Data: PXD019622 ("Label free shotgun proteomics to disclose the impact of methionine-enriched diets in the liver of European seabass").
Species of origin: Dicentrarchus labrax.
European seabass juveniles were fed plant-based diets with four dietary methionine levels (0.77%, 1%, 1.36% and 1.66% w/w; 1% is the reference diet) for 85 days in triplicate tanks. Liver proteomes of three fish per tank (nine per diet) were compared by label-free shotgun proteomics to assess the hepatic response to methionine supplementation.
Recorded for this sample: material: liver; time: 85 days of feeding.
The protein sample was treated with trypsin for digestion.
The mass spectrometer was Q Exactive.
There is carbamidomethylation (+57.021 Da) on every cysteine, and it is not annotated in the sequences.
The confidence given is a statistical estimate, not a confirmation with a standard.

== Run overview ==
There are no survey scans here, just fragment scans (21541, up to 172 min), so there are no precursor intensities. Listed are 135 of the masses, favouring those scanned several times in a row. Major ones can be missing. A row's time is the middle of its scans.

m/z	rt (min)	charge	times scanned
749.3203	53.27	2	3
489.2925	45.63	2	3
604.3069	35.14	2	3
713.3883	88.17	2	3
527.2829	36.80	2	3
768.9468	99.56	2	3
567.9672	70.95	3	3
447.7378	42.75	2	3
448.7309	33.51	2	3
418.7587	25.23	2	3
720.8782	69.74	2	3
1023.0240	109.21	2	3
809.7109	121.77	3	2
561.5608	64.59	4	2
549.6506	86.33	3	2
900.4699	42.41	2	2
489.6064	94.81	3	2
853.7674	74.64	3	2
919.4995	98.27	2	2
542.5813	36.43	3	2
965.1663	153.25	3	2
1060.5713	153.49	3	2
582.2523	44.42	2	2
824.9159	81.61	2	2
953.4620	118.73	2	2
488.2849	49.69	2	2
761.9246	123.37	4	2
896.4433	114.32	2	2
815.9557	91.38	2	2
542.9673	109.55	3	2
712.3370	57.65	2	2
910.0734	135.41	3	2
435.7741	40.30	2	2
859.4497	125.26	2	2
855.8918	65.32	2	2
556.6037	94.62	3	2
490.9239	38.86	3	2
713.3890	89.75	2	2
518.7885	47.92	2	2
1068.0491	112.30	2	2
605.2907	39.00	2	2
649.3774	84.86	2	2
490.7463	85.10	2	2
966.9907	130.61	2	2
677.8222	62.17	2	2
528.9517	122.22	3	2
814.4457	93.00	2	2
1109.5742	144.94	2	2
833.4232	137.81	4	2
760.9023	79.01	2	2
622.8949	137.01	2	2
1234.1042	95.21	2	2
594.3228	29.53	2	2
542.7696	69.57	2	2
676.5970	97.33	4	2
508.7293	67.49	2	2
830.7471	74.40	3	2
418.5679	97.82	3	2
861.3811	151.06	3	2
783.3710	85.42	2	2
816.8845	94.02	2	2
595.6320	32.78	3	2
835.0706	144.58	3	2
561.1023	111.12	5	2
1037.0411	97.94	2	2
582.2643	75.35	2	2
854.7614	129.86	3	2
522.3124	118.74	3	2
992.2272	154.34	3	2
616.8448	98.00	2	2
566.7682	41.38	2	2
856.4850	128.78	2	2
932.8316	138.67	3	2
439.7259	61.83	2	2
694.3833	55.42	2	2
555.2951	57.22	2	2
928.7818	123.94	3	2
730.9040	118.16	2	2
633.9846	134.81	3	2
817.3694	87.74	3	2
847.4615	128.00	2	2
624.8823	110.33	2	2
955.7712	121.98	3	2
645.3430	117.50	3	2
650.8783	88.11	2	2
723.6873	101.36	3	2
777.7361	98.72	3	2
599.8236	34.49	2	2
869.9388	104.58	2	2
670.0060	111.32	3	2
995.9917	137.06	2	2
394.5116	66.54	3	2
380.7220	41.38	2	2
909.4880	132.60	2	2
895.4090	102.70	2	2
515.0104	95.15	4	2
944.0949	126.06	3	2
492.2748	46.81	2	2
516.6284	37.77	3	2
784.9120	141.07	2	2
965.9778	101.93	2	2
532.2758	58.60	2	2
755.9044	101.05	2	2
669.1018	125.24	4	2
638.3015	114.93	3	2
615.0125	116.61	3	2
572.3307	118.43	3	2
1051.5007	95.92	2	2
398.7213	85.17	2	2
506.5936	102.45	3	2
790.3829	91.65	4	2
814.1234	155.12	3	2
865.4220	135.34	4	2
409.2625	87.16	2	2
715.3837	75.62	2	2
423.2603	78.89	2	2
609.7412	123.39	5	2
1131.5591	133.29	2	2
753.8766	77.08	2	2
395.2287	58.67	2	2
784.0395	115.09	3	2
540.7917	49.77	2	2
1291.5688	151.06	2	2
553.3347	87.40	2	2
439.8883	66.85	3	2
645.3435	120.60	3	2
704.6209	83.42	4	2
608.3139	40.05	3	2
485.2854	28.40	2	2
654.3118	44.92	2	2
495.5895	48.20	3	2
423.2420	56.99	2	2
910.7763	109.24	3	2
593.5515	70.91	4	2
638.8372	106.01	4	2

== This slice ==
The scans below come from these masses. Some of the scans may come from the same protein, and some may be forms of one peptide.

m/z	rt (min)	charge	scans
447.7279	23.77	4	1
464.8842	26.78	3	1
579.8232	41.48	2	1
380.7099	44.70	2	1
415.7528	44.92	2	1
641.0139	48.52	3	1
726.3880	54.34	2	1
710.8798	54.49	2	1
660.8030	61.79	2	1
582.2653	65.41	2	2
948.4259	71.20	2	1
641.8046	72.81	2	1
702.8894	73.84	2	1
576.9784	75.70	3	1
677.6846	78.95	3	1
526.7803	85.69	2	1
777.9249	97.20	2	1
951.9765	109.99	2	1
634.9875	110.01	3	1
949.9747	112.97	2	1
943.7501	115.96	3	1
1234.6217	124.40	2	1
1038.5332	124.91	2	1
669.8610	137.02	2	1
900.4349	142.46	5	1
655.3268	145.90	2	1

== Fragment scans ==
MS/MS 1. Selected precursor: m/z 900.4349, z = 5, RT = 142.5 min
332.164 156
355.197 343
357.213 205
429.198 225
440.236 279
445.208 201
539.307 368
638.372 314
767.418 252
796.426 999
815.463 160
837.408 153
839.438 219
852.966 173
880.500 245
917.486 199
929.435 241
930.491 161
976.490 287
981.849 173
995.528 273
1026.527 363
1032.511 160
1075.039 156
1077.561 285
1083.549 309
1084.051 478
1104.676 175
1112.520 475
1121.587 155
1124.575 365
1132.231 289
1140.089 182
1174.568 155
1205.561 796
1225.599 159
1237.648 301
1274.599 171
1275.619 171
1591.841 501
Peak annotations:
332.164 b(3)
355.197 int. PEK
440.236 y(3)
539.307 y(4)
638.372 y(5)
767.418 y(6)
796.426 y(13)^2
852.966 y(14)^2
880.500 y(7)
917.486 y(15)^2
995.528 y(8)
1026.527 y(17)^2
1075.039 y(18)-17^2
1083.549 y(18)^2
1084.051 y(18)^2 13C
1124.575 y(9)
1140.089 y(19)^2
1237.648 y(10)
1591.841 y(13)
What it could be:
* MLSEANACEVWIDEKEQWLNSMEIPEKLEDLEVVQHR | probable
Source protein: Spectrin beta chain (LOC127373463, A0A8C4NTF0)

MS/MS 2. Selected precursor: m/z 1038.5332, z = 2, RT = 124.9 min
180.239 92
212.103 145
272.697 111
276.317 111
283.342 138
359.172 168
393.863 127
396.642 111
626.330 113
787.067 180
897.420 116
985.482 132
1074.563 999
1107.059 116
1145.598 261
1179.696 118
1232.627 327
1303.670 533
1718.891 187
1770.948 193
Peak annotations:
212.103 int. PN
359.172 b(3)
626.330 int. PNPFGL
985.482 b(10)-17
1074.563 y(10)
1145.598 y(11)
1232.627 y(12)
1303.670 y(13)
What it could be:
* FPNPFGLASAPPTTSTAMIR | probable
Source protein: Dihydropyrimidine dehydrogenase [NADP(+)] (dpydb, A0A8C4DAH5)

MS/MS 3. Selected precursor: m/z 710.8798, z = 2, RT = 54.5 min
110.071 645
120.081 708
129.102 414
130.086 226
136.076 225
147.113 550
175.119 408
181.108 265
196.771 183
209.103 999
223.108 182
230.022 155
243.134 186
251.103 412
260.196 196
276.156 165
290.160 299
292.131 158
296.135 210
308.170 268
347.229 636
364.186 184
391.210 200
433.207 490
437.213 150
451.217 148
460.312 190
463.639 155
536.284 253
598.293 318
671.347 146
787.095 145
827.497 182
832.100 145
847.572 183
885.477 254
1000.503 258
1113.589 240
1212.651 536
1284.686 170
Peak annotations:
110.071 imm(H)
175.119 y(1)
181.108 a(2)
209.103 b(2)
290.160 b(3)-18
308.170 b(3)
536.284 b(5)
671.347 y(6)
885.477 y(8)
1000.503 y(9)
1113.589 y(10)
1212.651 y(11)
What it could be:
* HAVLDITPNAVDR | confident
Source protein: Zona occludens protein 1 (tjp1a, A0A8C4HU27)

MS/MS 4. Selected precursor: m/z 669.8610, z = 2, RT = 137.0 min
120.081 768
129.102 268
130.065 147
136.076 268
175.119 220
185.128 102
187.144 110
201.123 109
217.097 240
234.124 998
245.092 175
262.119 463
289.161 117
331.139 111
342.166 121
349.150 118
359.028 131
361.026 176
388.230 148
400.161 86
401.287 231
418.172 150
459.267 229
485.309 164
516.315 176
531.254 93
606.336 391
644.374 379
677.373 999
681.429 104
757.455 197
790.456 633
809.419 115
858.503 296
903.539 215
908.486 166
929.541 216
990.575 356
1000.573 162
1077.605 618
Peak annotations:
120.081 imm(F)
175.119 y(1)
185.128 int. IA
201.123 int. SL
234.124 a(2)
245.092 b(2)-17
262.119 b(2)
289.161 y(3)
331.139 b(3)-18
349.150 b(3)
388.230 y(4)
418.172 b(4)-18
459.267 y(5)
531.254 b(5)-18
606.336 y(6)
677.373 y(7)
790.456 y(8)
903.539 y(9)
990.575 y(10)
1077.605 y(11)
What it could be:
* NFSSLIAFAVGGR | confident
Source protein: Aspartyl aminopeptidase (dnpep, A0A8C4I9X2)
Further peaks fit a co-eluting peptide: LKQEYFVVAATLQDIIR (3+), giving y(3) 401.287, y(4) 516.315, y(5) 644.374, y(6) 757.455, b(6) 809.419, y(7) 858.503, b(7) 908.486, y(8) 929.541, y(9) 1000.573

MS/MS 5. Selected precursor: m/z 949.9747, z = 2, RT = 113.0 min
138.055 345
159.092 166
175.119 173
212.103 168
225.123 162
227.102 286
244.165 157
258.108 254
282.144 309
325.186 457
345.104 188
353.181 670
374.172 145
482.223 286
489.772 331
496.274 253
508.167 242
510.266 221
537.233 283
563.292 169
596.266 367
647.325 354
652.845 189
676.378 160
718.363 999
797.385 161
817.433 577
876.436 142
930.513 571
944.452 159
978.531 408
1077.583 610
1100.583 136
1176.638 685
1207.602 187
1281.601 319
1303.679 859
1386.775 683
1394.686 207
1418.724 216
Peak annotations:
175.119 y(1)
212.103 int. NP
225.123 b(2)
227.102 int. PE
258.108 int. GAE
282.144 b(3)
325.186 a(4)
353.181 b(4)
374.172 int. PEF
482.223 b(5)
510.266 y(4)
596.266 b(6)
647.325 y(5)
718.363 y(6)
817.433 y(7)
930.513 y(8)
1077.583 y(9)
1303.679 y(11)
What it could be:
* (-17.03)-QIGAENPEFLVAHAYTR | confident
Source protein: Heme oxygenase (LOC127354161, A1YVV0)

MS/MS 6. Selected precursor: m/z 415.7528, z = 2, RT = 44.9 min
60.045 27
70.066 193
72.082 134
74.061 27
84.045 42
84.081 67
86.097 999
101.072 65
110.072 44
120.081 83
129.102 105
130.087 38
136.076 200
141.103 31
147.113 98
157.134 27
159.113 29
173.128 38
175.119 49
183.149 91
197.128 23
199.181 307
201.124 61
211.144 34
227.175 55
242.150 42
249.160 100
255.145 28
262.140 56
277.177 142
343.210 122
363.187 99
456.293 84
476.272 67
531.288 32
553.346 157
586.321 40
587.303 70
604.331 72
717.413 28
Peak annotations:
74.061 imm(T)
84.045 imm(Q-17)
84.081 imm(K-17)
86.097 imm(L/I)
101.072 imm(Q)
129.102 y(1)-18
130.087 y(1)-17
147.113 y(1)
199.181 a(2)
227.175 b(2)
242.150 int. LQ
262.140 y(2)
363.187 y(3)
476.272 y(4)
586.321 y(5)-18
587.303 y(5)-17
604.331 y(5)
717.413 y(6)
What it could be:
* LLQLTDK | confident
Source protein: Spectrin beta chain (LOC127373463, A0A8C4NTF0)

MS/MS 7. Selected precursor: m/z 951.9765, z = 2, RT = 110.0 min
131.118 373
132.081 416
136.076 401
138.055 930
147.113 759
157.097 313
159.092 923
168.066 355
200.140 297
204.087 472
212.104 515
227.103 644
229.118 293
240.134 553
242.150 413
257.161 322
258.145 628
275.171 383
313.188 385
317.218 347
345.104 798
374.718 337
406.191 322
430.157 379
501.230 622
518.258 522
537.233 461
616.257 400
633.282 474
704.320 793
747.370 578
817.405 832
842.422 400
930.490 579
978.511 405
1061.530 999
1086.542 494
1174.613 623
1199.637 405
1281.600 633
Peak annotations:
147.113 y(1)
229.118 int. DL
240.134 b(2)-18
257.161 y(2)-18
258.145 b(2)
275.171 y(2)
430.157 int. ADQD
501.230 b(4)
518.258 y(4)
616.257 b(5)
633.282 y(5)
704.320 y(6)
817.405 y(7)
842.422 b(7)
930.490 y(8)
1061.530 y(9)
1086.542 b(9)
1174.613 y(10)
1199.637 b(10)
What it could be:
* KEQDDLLMLLADQDQK | confident
Source protein: General vesicular transport factor p115 (uso1, A0A8C4F614)

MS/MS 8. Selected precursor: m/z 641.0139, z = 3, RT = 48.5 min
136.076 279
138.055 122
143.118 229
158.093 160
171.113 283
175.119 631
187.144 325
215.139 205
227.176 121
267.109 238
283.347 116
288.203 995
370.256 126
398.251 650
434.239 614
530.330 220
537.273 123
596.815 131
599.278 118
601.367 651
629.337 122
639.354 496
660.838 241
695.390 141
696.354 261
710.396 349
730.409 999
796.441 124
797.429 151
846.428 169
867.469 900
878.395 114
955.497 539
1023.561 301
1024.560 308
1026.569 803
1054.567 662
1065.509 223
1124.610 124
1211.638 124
Peak annotations: -
What it could be: no confident match

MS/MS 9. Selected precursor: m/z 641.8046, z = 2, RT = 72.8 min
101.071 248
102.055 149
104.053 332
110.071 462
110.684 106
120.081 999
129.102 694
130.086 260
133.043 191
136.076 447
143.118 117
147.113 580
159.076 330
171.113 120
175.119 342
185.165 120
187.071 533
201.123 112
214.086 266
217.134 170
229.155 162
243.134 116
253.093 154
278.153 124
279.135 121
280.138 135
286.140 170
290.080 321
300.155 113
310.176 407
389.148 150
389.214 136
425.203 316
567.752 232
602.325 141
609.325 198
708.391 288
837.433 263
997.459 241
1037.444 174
Peak annotations:
102.055 imm(E)
129.102 y(1)-18
130.086 y(1)-17
133.043 imm(C(cam))
136.076 imm(Y)
147.113 y(1)
159.076 a(2)
187.071 b(2)
286.140 b(3)
300.155 int. EVA
310.176 y(2)
389.148 int. VCE
425.203 y(3)
609.325 y(5)
708.391 y(6)
837.433 y(7)
997.459 y(8)
What it could be:
* DAVCEVALDYK | confident
Source protein: Spectrin beta chain (LOC127373463, A0A8C4NTF0)

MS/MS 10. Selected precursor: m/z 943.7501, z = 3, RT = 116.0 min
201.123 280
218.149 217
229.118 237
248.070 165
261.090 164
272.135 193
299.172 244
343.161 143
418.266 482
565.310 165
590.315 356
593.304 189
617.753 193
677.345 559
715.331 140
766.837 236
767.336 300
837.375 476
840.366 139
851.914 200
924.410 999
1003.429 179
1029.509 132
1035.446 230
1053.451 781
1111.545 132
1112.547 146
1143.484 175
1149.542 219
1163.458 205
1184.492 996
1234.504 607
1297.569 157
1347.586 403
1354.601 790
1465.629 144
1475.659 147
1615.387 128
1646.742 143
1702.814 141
Peak annotations:
201.123 a(2)
218.149 y(2)
229.118 b(2)
248.070 int. SC
261.090 int. ME
299.172 int. LQG
343.161 b(3)
418.266 y(4)
565.310 a(5)
590.315 y(6)
593.304 b(5)
617.753 b(10)^2
677.345 y(7)
766.837 b(13)^2
767.336 b(13)^2 13C
837.375 y(8)
840.366 b(7)
924.410 y(9)
1003.429 b(8)
1035.446 y(10)-18
1053.451 y(10)
1163.458 b(9)
1184.492 y(11)
1234.504 b(10)
1297.569 y(12)
1347.586 b(11)
1354.601 y(13)
1465.629 y(14)-17
What it could be:
* LDNLHSCYCALQGLMESCSGDSLAK | confident
Source protein: Aspartyl aminopeptidase (dnpep, A0A8C4I9X2)

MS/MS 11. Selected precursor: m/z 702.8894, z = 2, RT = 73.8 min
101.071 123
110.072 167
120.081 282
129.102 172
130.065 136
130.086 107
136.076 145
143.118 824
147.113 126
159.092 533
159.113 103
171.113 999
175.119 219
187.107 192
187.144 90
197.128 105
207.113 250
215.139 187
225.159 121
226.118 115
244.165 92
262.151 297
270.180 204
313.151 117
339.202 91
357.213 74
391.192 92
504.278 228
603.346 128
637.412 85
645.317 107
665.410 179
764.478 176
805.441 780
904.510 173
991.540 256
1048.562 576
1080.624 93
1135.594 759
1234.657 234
Peak annotations:
143.118 a(2)
159.113 int. VS-28
171.113 b(2)
175.119 y(1)
187.107 int. VS
262.151 y(2)
270.180 b(3)
339.202 b(4)-18
357.213 b(4)
391.192 y(3)
504.278 y(4)
603.346 y(5)
805.441 y(7)
904.510 y(8)
991.540 y(9)
1048.562 y(10)
1135.594 y(11)
1234.657 y(12)
What it could be:
* AVVSGSVTTVLESR | confident
Source protein: Perilipin (plin2, A0A8C4I1R3)

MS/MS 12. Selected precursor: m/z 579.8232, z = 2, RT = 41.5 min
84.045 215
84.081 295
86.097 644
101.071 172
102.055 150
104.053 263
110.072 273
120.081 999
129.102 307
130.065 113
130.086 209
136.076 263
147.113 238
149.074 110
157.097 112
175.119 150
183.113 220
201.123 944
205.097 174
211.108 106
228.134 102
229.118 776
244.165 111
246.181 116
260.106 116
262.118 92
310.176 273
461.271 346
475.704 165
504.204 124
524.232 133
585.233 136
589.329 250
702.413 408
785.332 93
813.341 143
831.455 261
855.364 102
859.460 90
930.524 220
Peak annotations:
84.045 imm(E-18)
84.081 imm(K-17)
86.097 imm(L/I)
101.071 imm(Q)
102.055 a(1)
129.102 y(1)-18
130.086 y(1)-17
147.113 y(1)
201.123 a(2)
211.108 b(2)-18
228.134 int. QV
229.118 b(2)
246.181 y(2)
310.176 b(3)-18
461.271 y(4)
589.329 y(5)
702.413 y(6)
831.455 y(7)
930.524 y(8)
What it could be:
* EVVELQSQVK | confident
Source protein: a variant or close relative of Spectrin beta chain (LOC127373463, A0A8C4NTF0)

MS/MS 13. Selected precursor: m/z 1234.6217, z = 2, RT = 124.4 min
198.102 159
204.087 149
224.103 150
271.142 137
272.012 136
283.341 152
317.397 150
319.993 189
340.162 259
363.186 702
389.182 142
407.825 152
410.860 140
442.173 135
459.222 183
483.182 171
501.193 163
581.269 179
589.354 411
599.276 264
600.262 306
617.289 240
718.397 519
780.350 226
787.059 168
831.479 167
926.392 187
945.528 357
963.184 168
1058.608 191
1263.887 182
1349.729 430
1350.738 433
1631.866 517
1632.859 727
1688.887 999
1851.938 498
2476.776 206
Peak annotations:
271.142 int. GNV
340.162 int. GPGQ
363.186 y(3)
501.193 b(6)-17
589.354 y(5)
599.276 b(7)-18
600.262 b(7)-17
617.289 b(7)
718.397 y(6)
780.350 b(8)
831.479 y(7)
945.528 y(8)
1058.608 y(9)
1349.729 y(12)
1350.738 y(12) 13C
1631.866 y(15)
1632.859 y(15) 13C
1688.887 y(16)
1851.938 y(17)
What it could be:
* GTTSGNVYGPGQGSFLNIELISEK | probable
Source protein: Dihydropyrimidine dehydrogenase [NADP(+)] (dpydb, A0A8C4DAH5)

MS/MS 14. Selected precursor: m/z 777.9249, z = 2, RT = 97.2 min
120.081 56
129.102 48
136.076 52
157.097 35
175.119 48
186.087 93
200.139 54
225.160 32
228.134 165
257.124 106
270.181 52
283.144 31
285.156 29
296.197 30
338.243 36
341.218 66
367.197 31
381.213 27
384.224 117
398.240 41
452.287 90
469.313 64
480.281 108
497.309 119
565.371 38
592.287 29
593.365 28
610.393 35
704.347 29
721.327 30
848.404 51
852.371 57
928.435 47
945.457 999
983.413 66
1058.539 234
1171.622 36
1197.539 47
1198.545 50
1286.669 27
Peak annotations:
129.102 a(2)
157.097 b(2)
175.119 y(1)
186.087 int. GQ
200.139 int. IN-28
228.134 int. IN
270.181 b(3)
285.156 int. VGQ
341.218 int. INI
367.197 b(4)-17
384.224 b(4)
469.313 a(5)
480.281 b(5)-17
497.309 b(5)
593.365 b(6)-17
610.393 b(6)
704.347 y(7)
848.404 y(9)
928.435 y(10)-17
945.457 y(10)
1058.539 y(11)
1171.622 y(12)
What it could be:
* GVINILPGSGGMVGQR | confident
Source protein: formyltetrahydrofolate dehydrogenase (aldh1l2, A0A8P4KPP6)

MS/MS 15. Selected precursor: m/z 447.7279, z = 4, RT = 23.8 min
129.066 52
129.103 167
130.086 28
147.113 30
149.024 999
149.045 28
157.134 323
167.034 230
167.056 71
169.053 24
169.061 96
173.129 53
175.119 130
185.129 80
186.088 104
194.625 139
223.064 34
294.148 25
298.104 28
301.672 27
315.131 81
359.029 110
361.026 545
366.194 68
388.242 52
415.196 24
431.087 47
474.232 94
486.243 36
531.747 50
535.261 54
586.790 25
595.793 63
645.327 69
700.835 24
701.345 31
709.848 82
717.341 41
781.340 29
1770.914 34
Peak annotations:
130.086 y(3)^3
157.134 a(2)
175.119 y(1)
185.129 b(2)
194.625 y(3)^2
301.672 y(5)^2
315.131 int. GQE
366.194 y(6)^2
388.242 y(3)
415.196 y(7)-17^2
474.232 y(8)^2
486.243 y(4)-17
531.747 y(9)^2
535.261 y(14)^3
586.790 y(10)-18^2
595.793 y(10)^2
645.327 y(11)^2
700.835 b(13)^2
709.848 y(12)^2
What it could be:
* ALGQEVKDTDEVDGRR | confident
Source protein: a variant or close relative of Spectrin beta chain (LOC127373463, A0A8C4NTF0)

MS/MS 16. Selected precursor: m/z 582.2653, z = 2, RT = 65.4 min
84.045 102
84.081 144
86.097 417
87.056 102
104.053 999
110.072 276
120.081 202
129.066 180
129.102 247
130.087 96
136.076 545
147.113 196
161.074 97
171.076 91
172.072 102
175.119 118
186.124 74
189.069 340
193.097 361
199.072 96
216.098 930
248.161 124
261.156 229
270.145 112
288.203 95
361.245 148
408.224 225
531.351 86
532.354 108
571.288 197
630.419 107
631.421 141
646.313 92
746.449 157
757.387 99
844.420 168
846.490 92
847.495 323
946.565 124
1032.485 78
Peak annotations:
84.081 imm(K-17)
87.056 imm(N)
104.053 imm(M)
120.081 imm(F)
129.102 y(1)-18
130.087 y(1)-17
136.076 imm(Y)
147.113 y(1)
161.074 a(2)
189.069 b(2)
261.156 y(2)
408.224 y(3)
571.288 y(4)
757.387 y(6)
844.420 y(7)
1032.485 y(9)
What it could be:
* MGMSSVYFNK | confident
Source protein: formyltetrahydrofolate dehydrogenase (aldh1l2, A0A8P4KPP6)
Further peaks fit a co-eluting peptide: TNVTDVGILTK (2+), giving b(2) 216.098, y(2) 248.161, y(3) 361.245, y(5) 531.351, y(6) 630.419, y(8) 846.490

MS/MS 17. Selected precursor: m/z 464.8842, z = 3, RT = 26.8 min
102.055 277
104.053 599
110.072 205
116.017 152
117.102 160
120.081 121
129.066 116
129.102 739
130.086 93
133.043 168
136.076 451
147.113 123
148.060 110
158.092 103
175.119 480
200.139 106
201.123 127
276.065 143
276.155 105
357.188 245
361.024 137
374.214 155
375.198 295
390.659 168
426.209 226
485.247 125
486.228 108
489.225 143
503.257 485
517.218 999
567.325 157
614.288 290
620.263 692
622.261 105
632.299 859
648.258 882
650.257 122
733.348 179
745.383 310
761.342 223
Peak annotations:
102.055 imm(E)
104.053 imm(M)
133.043 imm(C(cam))
158.092 y(1)-17
175.119 y(1)
357.188 b(3)
375.198 y(3)
485.247 y(4)-18
486.228 y(4)-17
489.225 a(4)
503.257 y(4)
517.218 b(4)
614.288 y(5)-18
620.263 a(5)
632.299 y(5)
648.258 b(5)
733.348 a(6)
745.383 y(6)
761.342 b(6)
What it could be:
* RAECMLEQAER | confident
Source protein: Calponin-homology (CH) domain-containing protein (A0A8P4KSI7)

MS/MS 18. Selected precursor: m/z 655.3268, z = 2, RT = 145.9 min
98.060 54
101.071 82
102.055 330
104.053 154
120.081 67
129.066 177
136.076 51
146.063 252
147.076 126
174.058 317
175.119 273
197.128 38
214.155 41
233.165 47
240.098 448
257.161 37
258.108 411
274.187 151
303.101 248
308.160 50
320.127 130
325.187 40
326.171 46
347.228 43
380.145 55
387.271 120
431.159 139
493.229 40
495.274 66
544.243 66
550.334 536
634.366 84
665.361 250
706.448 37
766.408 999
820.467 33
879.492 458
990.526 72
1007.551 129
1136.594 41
Peak annotations:
101.071 imm(Q)
102.055 imm(E)
104.053 imm(M)
136.076 imm(Y)
146.063 a(1)
174.058 b(1)
175.119 y(1)
240.098 int. EQ-18
257.161 y(2)-17
258.108 int. EQ
274.187 y(2)
303.101 b(2)
380.145 int. TDY
387.271 y(3)
431.159 b(3)
493.229 int. ITDY
495.274 y(8)-18^2
544.243 b(4)
550.334 y(4)
665.361 y(5)
766.408 y(6)
879.492 y(7)
990.526 y(8)-17
1007.551 y(8)
1136.594 y(9)
What it could be:
* (+42.01)-MEQITDYLVR | confident
Source protein: Sulfotransferase (sult3st1, A0A8C4E6I1)

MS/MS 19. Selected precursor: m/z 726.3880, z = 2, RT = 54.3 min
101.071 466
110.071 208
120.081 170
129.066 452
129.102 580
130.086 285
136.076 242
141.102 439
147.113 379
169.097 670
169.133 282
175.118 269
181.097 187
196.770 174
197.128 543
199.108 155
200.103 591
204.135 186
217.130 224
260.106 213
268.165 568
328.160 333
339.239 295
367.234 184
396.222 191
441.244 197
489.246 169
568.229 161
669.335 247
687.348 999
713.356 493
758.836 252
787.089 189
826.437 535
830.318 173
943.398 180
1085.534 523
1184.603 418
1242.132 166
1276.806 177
Peak annotations:
110.071 imm(H)
129.102 y(1)-18
130.086 y(1)-17
141.102 a(2)
147.113 y(1)
169.097 b(2)
204.135 y(2)
268.165 b(3)
339.239 a(4)
367.234 b(4)
713.356 y(7)
826.437 y(8)
1085.534 y(10)
1184.603 y(11)
What it could be:
* APVVCVLGHVDTGK | confident
Source protein: Eukaryotic translation initiation factor 5B (eif5b, A0A8C4DPE4)

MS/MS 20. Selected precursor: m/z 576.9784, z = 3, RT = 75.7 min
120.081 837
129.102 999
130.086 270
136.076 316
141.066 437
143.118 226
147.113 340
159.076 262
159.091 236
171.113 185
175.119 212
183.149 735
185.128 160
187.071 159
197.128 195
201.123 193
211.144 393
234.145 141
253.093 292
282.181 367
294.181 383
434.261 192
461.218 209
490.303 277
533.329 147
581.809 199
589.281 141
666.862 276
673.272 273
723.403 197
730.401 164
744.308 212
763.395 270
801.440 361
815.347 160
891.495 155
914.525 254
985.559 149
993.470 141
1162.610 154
Peak annotations:
120.081 imm(F)
129.102 y(1)-18
130.086 y(1)-17
147.113 y(1)
159.076 a(2)
187.071 b(2)
197.128 y(3)^2
282.181 int. PLA
294.181 y(2)
490.303 y(4)
581.809 y(11)^2
666.862 y(13)^2
723.403 y(14)^2
763.395 y(7)
891.495 y(8)
1162.610 y(11)
What it could be:
* ADPLAVAAEKDGTPVFK | confident
Source protein: formyltetrahydrofolate dehydrogenase (aldh1l2, A0A8P4KPP6)
Further peaks fit a co-eluting peptide: HDAWYAALALRPGCK (3+), giving b(2) 253.093, y(4) 461.218, b(5) 673.272, y(6) 730.401, b(6) 744.308, y(7) 801.440, b(7) 815.347, y(8) 914.525, y(9) 985.559

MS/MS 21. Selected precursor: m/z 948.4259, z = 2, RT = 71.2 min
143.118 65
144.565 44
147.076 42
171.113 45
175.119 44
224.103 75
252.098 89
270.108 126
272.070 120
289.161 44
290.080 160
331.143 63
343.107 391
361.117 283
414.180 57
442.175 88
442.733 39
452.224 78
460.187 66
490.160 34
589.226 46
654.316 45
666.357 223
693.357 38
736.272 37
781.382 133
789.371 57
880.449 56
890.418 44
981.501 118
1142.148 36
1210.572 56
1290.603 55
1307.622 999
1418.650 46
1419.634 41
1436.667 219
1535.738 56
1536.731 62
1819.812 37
Peak annotations:
143.118 int. AV-28
171.113 int. AV
175.119 y(1)
272.070 b(2)-18
289.161 y(2)
290.080 b(2)
331.143 int. CAV
343.107 b(3)-18
361.117 b(3)
442.175 b(4)-18
452.224 y(3)
460.187 b(4)
589.226 b(5)
654.316 y(11)^2
666.357 y(5)
781.382 y(6)
880.449 y(7)
981.501 y(8)
1210.572 y(10)
1290.603 y(11)-17
1307.622 y(11)
1418.650 y(12)-18
1419.634 y(12)-17
1436.667 y(12)
1535.738 y(13)
1536.731 y(13) 13C
What it could be:
* ECAVEPNDTVDTLYNR | confident
Source protein: formyltetrahydrofolate dehydrogenase (aldh1l2, A0A8P4KPP6)

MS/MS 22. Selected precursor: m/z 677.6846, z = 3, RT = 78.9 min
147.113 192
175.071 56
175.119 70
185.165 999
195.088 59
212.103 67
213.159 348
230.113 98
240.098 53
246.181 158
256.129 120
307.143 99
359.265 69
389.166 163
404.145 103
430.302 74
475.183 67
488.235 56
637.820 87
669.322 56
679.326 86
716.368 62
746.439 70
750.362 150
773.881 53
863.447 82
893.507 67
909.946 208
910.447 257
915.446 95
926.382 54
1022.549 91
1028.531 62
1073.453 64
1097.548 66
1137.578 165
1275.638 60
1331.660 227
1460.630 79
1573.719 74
Peak annotations:
147.113 y(1)
175.071 int. SS
185.165 a(2)
195.088 int. GH
212.103 int. TQ-18
213.159 b(2)
230.113 int. TQ
246.181 y(2)
359.265 y(3)
389.166 int. SSVD
430.302 y(4)
637.820 y(11)^2
746.439 y(7)
893.507 y(8)
909.946 y(17)^2
910.447 y(17)^2 13C
1022.549 y(9)
1137.578 y(10)
1331.660 y(12)
What it could be:
* IVSSVDVGHDEFSTQALVK | confident
Source protein: Spectrin beta chain (LOC127373463, A0A8C4NTF0)

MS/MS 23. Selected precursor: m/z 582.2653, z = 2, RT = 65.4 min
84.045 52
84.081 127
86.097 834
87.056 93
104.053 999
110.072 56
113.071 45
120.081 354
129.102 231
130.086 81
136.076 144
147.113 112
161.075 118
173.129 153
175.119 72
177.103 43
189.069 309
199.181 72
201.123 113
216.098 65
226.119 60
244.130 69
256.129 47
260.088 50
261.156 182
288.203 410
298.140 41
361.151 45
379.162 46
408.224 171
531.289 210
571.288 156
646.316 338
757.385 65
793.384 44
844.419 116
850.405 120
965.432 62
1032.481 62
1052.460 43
The same precursor as scan 16 and at about the same time. Recurring here: scan 16's b(2), y(1), y(2), y(3), y(4), y(6), y(7) and y(9).
Peak annotations:
84.081 imm(K-17)
87.056 imm(N)
104.053 imm(M)
120.081 imm(F)
129.102 y(1)-18
130.086 y(1)-17
136.076 imm(Y)
147.113 y(1)
161.075 a(2)
189.069 b(2)
244.130 y(2)-17
261.156 y(2)
408.224 y(3)
571.288 y(4)
757.385 y(6)
844.419 y(7)
1032.481 y(9)
What it could be:
* MGMSSVYFNK | confident
Source protein: formyltetrahydrofolate dehydrogenase (aldh1l2, A0A8P4KPP6)

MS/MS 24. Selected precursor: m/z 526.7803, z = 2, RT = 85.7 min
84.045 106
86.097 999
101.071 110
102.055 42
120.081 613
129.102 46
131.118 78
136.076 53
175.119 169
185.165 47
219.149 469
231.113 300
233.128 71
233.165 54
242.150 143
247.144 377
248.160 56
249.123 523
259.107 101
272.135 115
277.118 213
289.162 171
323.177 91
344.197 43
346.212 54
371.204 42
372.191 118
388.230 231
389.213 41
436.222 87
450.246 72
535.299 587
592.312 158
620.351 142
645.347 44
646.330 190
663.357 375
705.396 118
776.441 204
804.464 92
Peak annotations:
84.045 imm(E-18)
86.097 imm(L/I)
101.071 imm(Q)
102.055 a(1)
120.081 imm(F)
175.119 y(1)
219.149 int. FV-28
242.150 int. LQ
247.144 int. FV
249.123 a(2)
259.107 b(2)-18
272.135 y(2)-17
277.118 b(2)
289.162 y(2)
371.204 y(3)-17
372.191 b(3)-18
388.230 y(3)
535.299 y(4)
646.330 y(5)-17
663.357 y(5)
776.441 y(6)
What it could be:
* EFLQFVNR | confident
Source protein: Aspartyl aminopeptidase (dnpep, A0A8C4I9X2)

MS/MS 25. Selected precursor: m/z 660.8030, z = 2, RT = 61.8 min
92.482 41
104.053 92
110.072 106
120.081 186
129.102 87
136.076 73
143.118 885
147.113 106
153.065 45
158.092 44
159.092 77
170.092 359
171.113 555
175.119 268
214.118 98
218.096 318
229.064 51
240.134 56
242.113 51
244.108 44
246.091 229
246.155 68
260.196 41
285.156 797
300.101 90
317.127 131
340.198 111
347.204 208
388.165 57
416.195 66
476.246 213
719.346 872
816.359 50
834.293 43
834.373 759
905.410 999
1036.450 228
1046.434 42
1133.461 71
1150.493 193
Peak annotations:
104.053 imm(M)
143.118 a(2)
158.092 y(1)-17
159.092 imm(W)
171.113 b(2)
175.119 y(1)
214.118 int. VN
218.096 int. NM-28
244.108 int. GW
246.091 int. NM
246.155 y(2)
285.156 b(3)
317.127 int. NMA
347.204 y(3)
416.195 b(4)
476.246 y(4)
719.346 y(6)
816.359 y(7)-18
834.373 y(7)
905.410 y(8)
1036.450 y(9)
1133.461 y(10)-17
1150.493 y(10)
What it could be:
* AVNMADGWETAR | confident
Source protein: Allantoate amidinohydrolase (allc, A0A8C4F4K5)

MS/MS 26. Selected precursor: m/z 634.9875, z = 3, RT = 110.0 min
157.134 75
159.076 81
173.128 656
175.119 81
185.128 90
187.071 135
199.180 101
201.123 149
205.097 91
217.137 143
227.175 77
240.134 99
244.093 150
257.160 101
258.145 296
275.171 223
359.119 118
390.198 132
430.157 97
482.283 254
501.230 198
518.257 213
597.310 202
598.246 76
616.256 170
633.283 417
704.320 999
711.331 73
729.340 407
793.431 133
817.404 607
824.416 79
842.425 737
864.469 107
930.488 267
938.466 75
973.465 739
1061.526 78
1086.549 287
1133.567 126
Same neutral mass as scan 7, at another charge and at about the same time. Recurring here: that scan's b(9), y(2), y(4), y(5), y(6), y(7), y(8) and y(9).
Peak annotations:
157.134 int. LA-28
159.076 int. AD-28
185.128 int. LA
187.071 int. AD
199.180 int. LL-28
227.175 int. LL
240.134 b(2)-18
244.093 int. QD
257.160 y(2)-18
258.145 b(2)
275.171 y(2)
359.119 int. QDD
390.198 y(3)
430.157 int. ADQD
501.230 b(4)
518.257 y(4)
598.246 b(5)-18
616.256 b(5)
633.283 y(5)
704.320 y(6)
711.331 b(6)-18
729.340 b(6)
817.404 y(7)
824.416 b(7)-18
842.425 b(7)
930.488 y(8)
973.465 b(8)
1061.526 y(9)
1086.549 b(9)
What it could be:
* KEQDDLLMLLADQDQK | confident
Source protein: General vesicular transport factor p115 (uso1, A0A8C4F614)

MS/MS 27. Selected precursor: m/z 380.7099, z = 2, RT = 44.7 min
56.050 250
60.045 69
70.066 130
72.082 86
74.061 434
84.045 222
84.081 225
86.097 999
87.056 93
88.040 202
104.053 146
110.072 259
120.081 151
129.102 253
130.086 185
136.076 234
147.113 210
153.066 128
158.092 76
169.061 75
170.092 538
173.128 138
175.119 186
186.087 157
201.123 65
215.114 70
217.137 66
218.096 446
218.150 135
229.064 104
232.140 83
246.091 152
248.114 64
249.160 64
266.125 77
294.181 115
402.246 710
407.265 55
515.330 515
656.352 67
Peak annotations:
86.097 imm(L/I)
87.056 a(1)
104.053 imm(M)
158.092 y(1)-17
175.119 y(1)
215.114 y(2)-17
218.096 a(2)
229.064 b(2)-17
232.140 y(2)
246.091 b(2)
402.246 y(4)
515.330 y(5)
What it could be:
* NMIGLGR | confident
Source protein: Allantoate amidinohydrolase (allc, A0A8C4F4K5)

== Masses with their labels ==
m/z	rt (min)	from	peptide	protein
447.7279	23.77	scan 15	ALGQEVKDTDEVDGRR	a variant or close relative of Spectrin beta chain (A0A8C4NTF0)
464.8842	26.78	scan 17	RAECMLEQAER	Calponin-homology (CH) domain-containing protein (A0A8P4KSI7)
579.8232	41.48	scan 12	EVVELQSQVK	a variant or close relative of Spectrin beta chain (A0A8C4NTF0)
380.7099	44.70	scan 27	NMIGLGR	allc
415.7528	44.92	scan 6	LLQLTDK	Spectrin beta chain (A0A8C4NTF0)
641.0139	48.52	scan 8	unassigned	-
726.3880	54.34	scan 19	APVVCVLGHVDTGK	eif5b
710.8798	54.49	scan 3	HAVLDITPNAVDR	tjp1a
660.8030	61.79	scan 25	AVNMADGWETAR	allc
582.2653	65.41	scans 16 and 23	MGMSSVYFNK	aldh1l2
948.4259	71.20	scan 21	ECAVEPNDTVDTLYNR	aldh1l2
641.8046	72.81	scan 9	DAVCEVALDYK	Spectrin beta chain (A0A8C4NTF0)
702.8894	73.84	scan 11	AVVSGSVTTVLESR	plin2
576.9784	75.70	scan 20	ADPLAVAAEKDGTPVFK	aldh1l2
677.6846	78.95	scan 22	IVSSVDVGHDEFSTQALVK	Spectrin beta chain (A0A8C4NTF0)
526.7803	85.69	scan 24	EFLQFVNR	dnpep
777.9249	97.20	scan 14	GVINILPGSGGMVGQR	aldh1l2
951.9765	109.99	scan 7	KEQDDLLMLLADQDQK	uso1
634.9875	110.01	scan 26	KEQDDLLMLLADQDQK	uso1
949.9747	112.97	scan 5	(-17.03)-QIGAENPEFLVAHAYTR	Heme oxygenase (A1YVV0)
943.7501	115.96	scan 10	LDNLHSCYCALQGLMESCSGDSLAK	dnpep
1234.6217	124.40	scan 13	GTTSGNVYGPGQGSFLNIELISEK	dpydb
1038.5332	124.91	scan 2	FPNPFGLASAPPTTSTAMIR	dpydb
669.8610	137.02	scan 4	NFSSLIAFAVGGR	dnpep
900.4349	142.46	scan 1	MLSEANACEVWIDEKEQWLNSMEIPEKLEDLEVVQHR	Spectrin beta chain (A0A8C4NTF0)
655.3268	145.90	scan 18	(+42.01)-MEQITDYLVR	sult3st1

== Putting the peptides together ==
- Scans 1, 6, 9, 12, 15 and 22: 6 peptides of Spectrin beta chain (LOC127373463, A0A8C4NTF0) or of its close relatives.
- Scans 2 and 13: 2 peptides of Dihydropyrimidine dehydrogenase [NADP(+)] (dpydb, A0A8C4DAH5). These scans cover residues 539-558 and 590-613 of its 1025 residues.
- Scans 4, 10 and 24: 3 peptides of Aspartyl aminopeptidase (dnpep, A0A8C4I9X2). These scans cover residues 50-57, 99-111 and 294-318 of its 505 residues.
- Scans 14, 16, 20, 21 and 23: 4 peptides of formyltetrahydrofolate dehydrogenase (aldh1l2, A0A8P4KPP6). These scans cover residues 76-92, 188-203, 657-672 and 730-739 of its 938 residues.
- Scans 25 and 27: 2 peptides of Allantoate amidinohydrolase (allc, A0A8C4F4K5). These scans cover residues 230-248 of its 400 residues.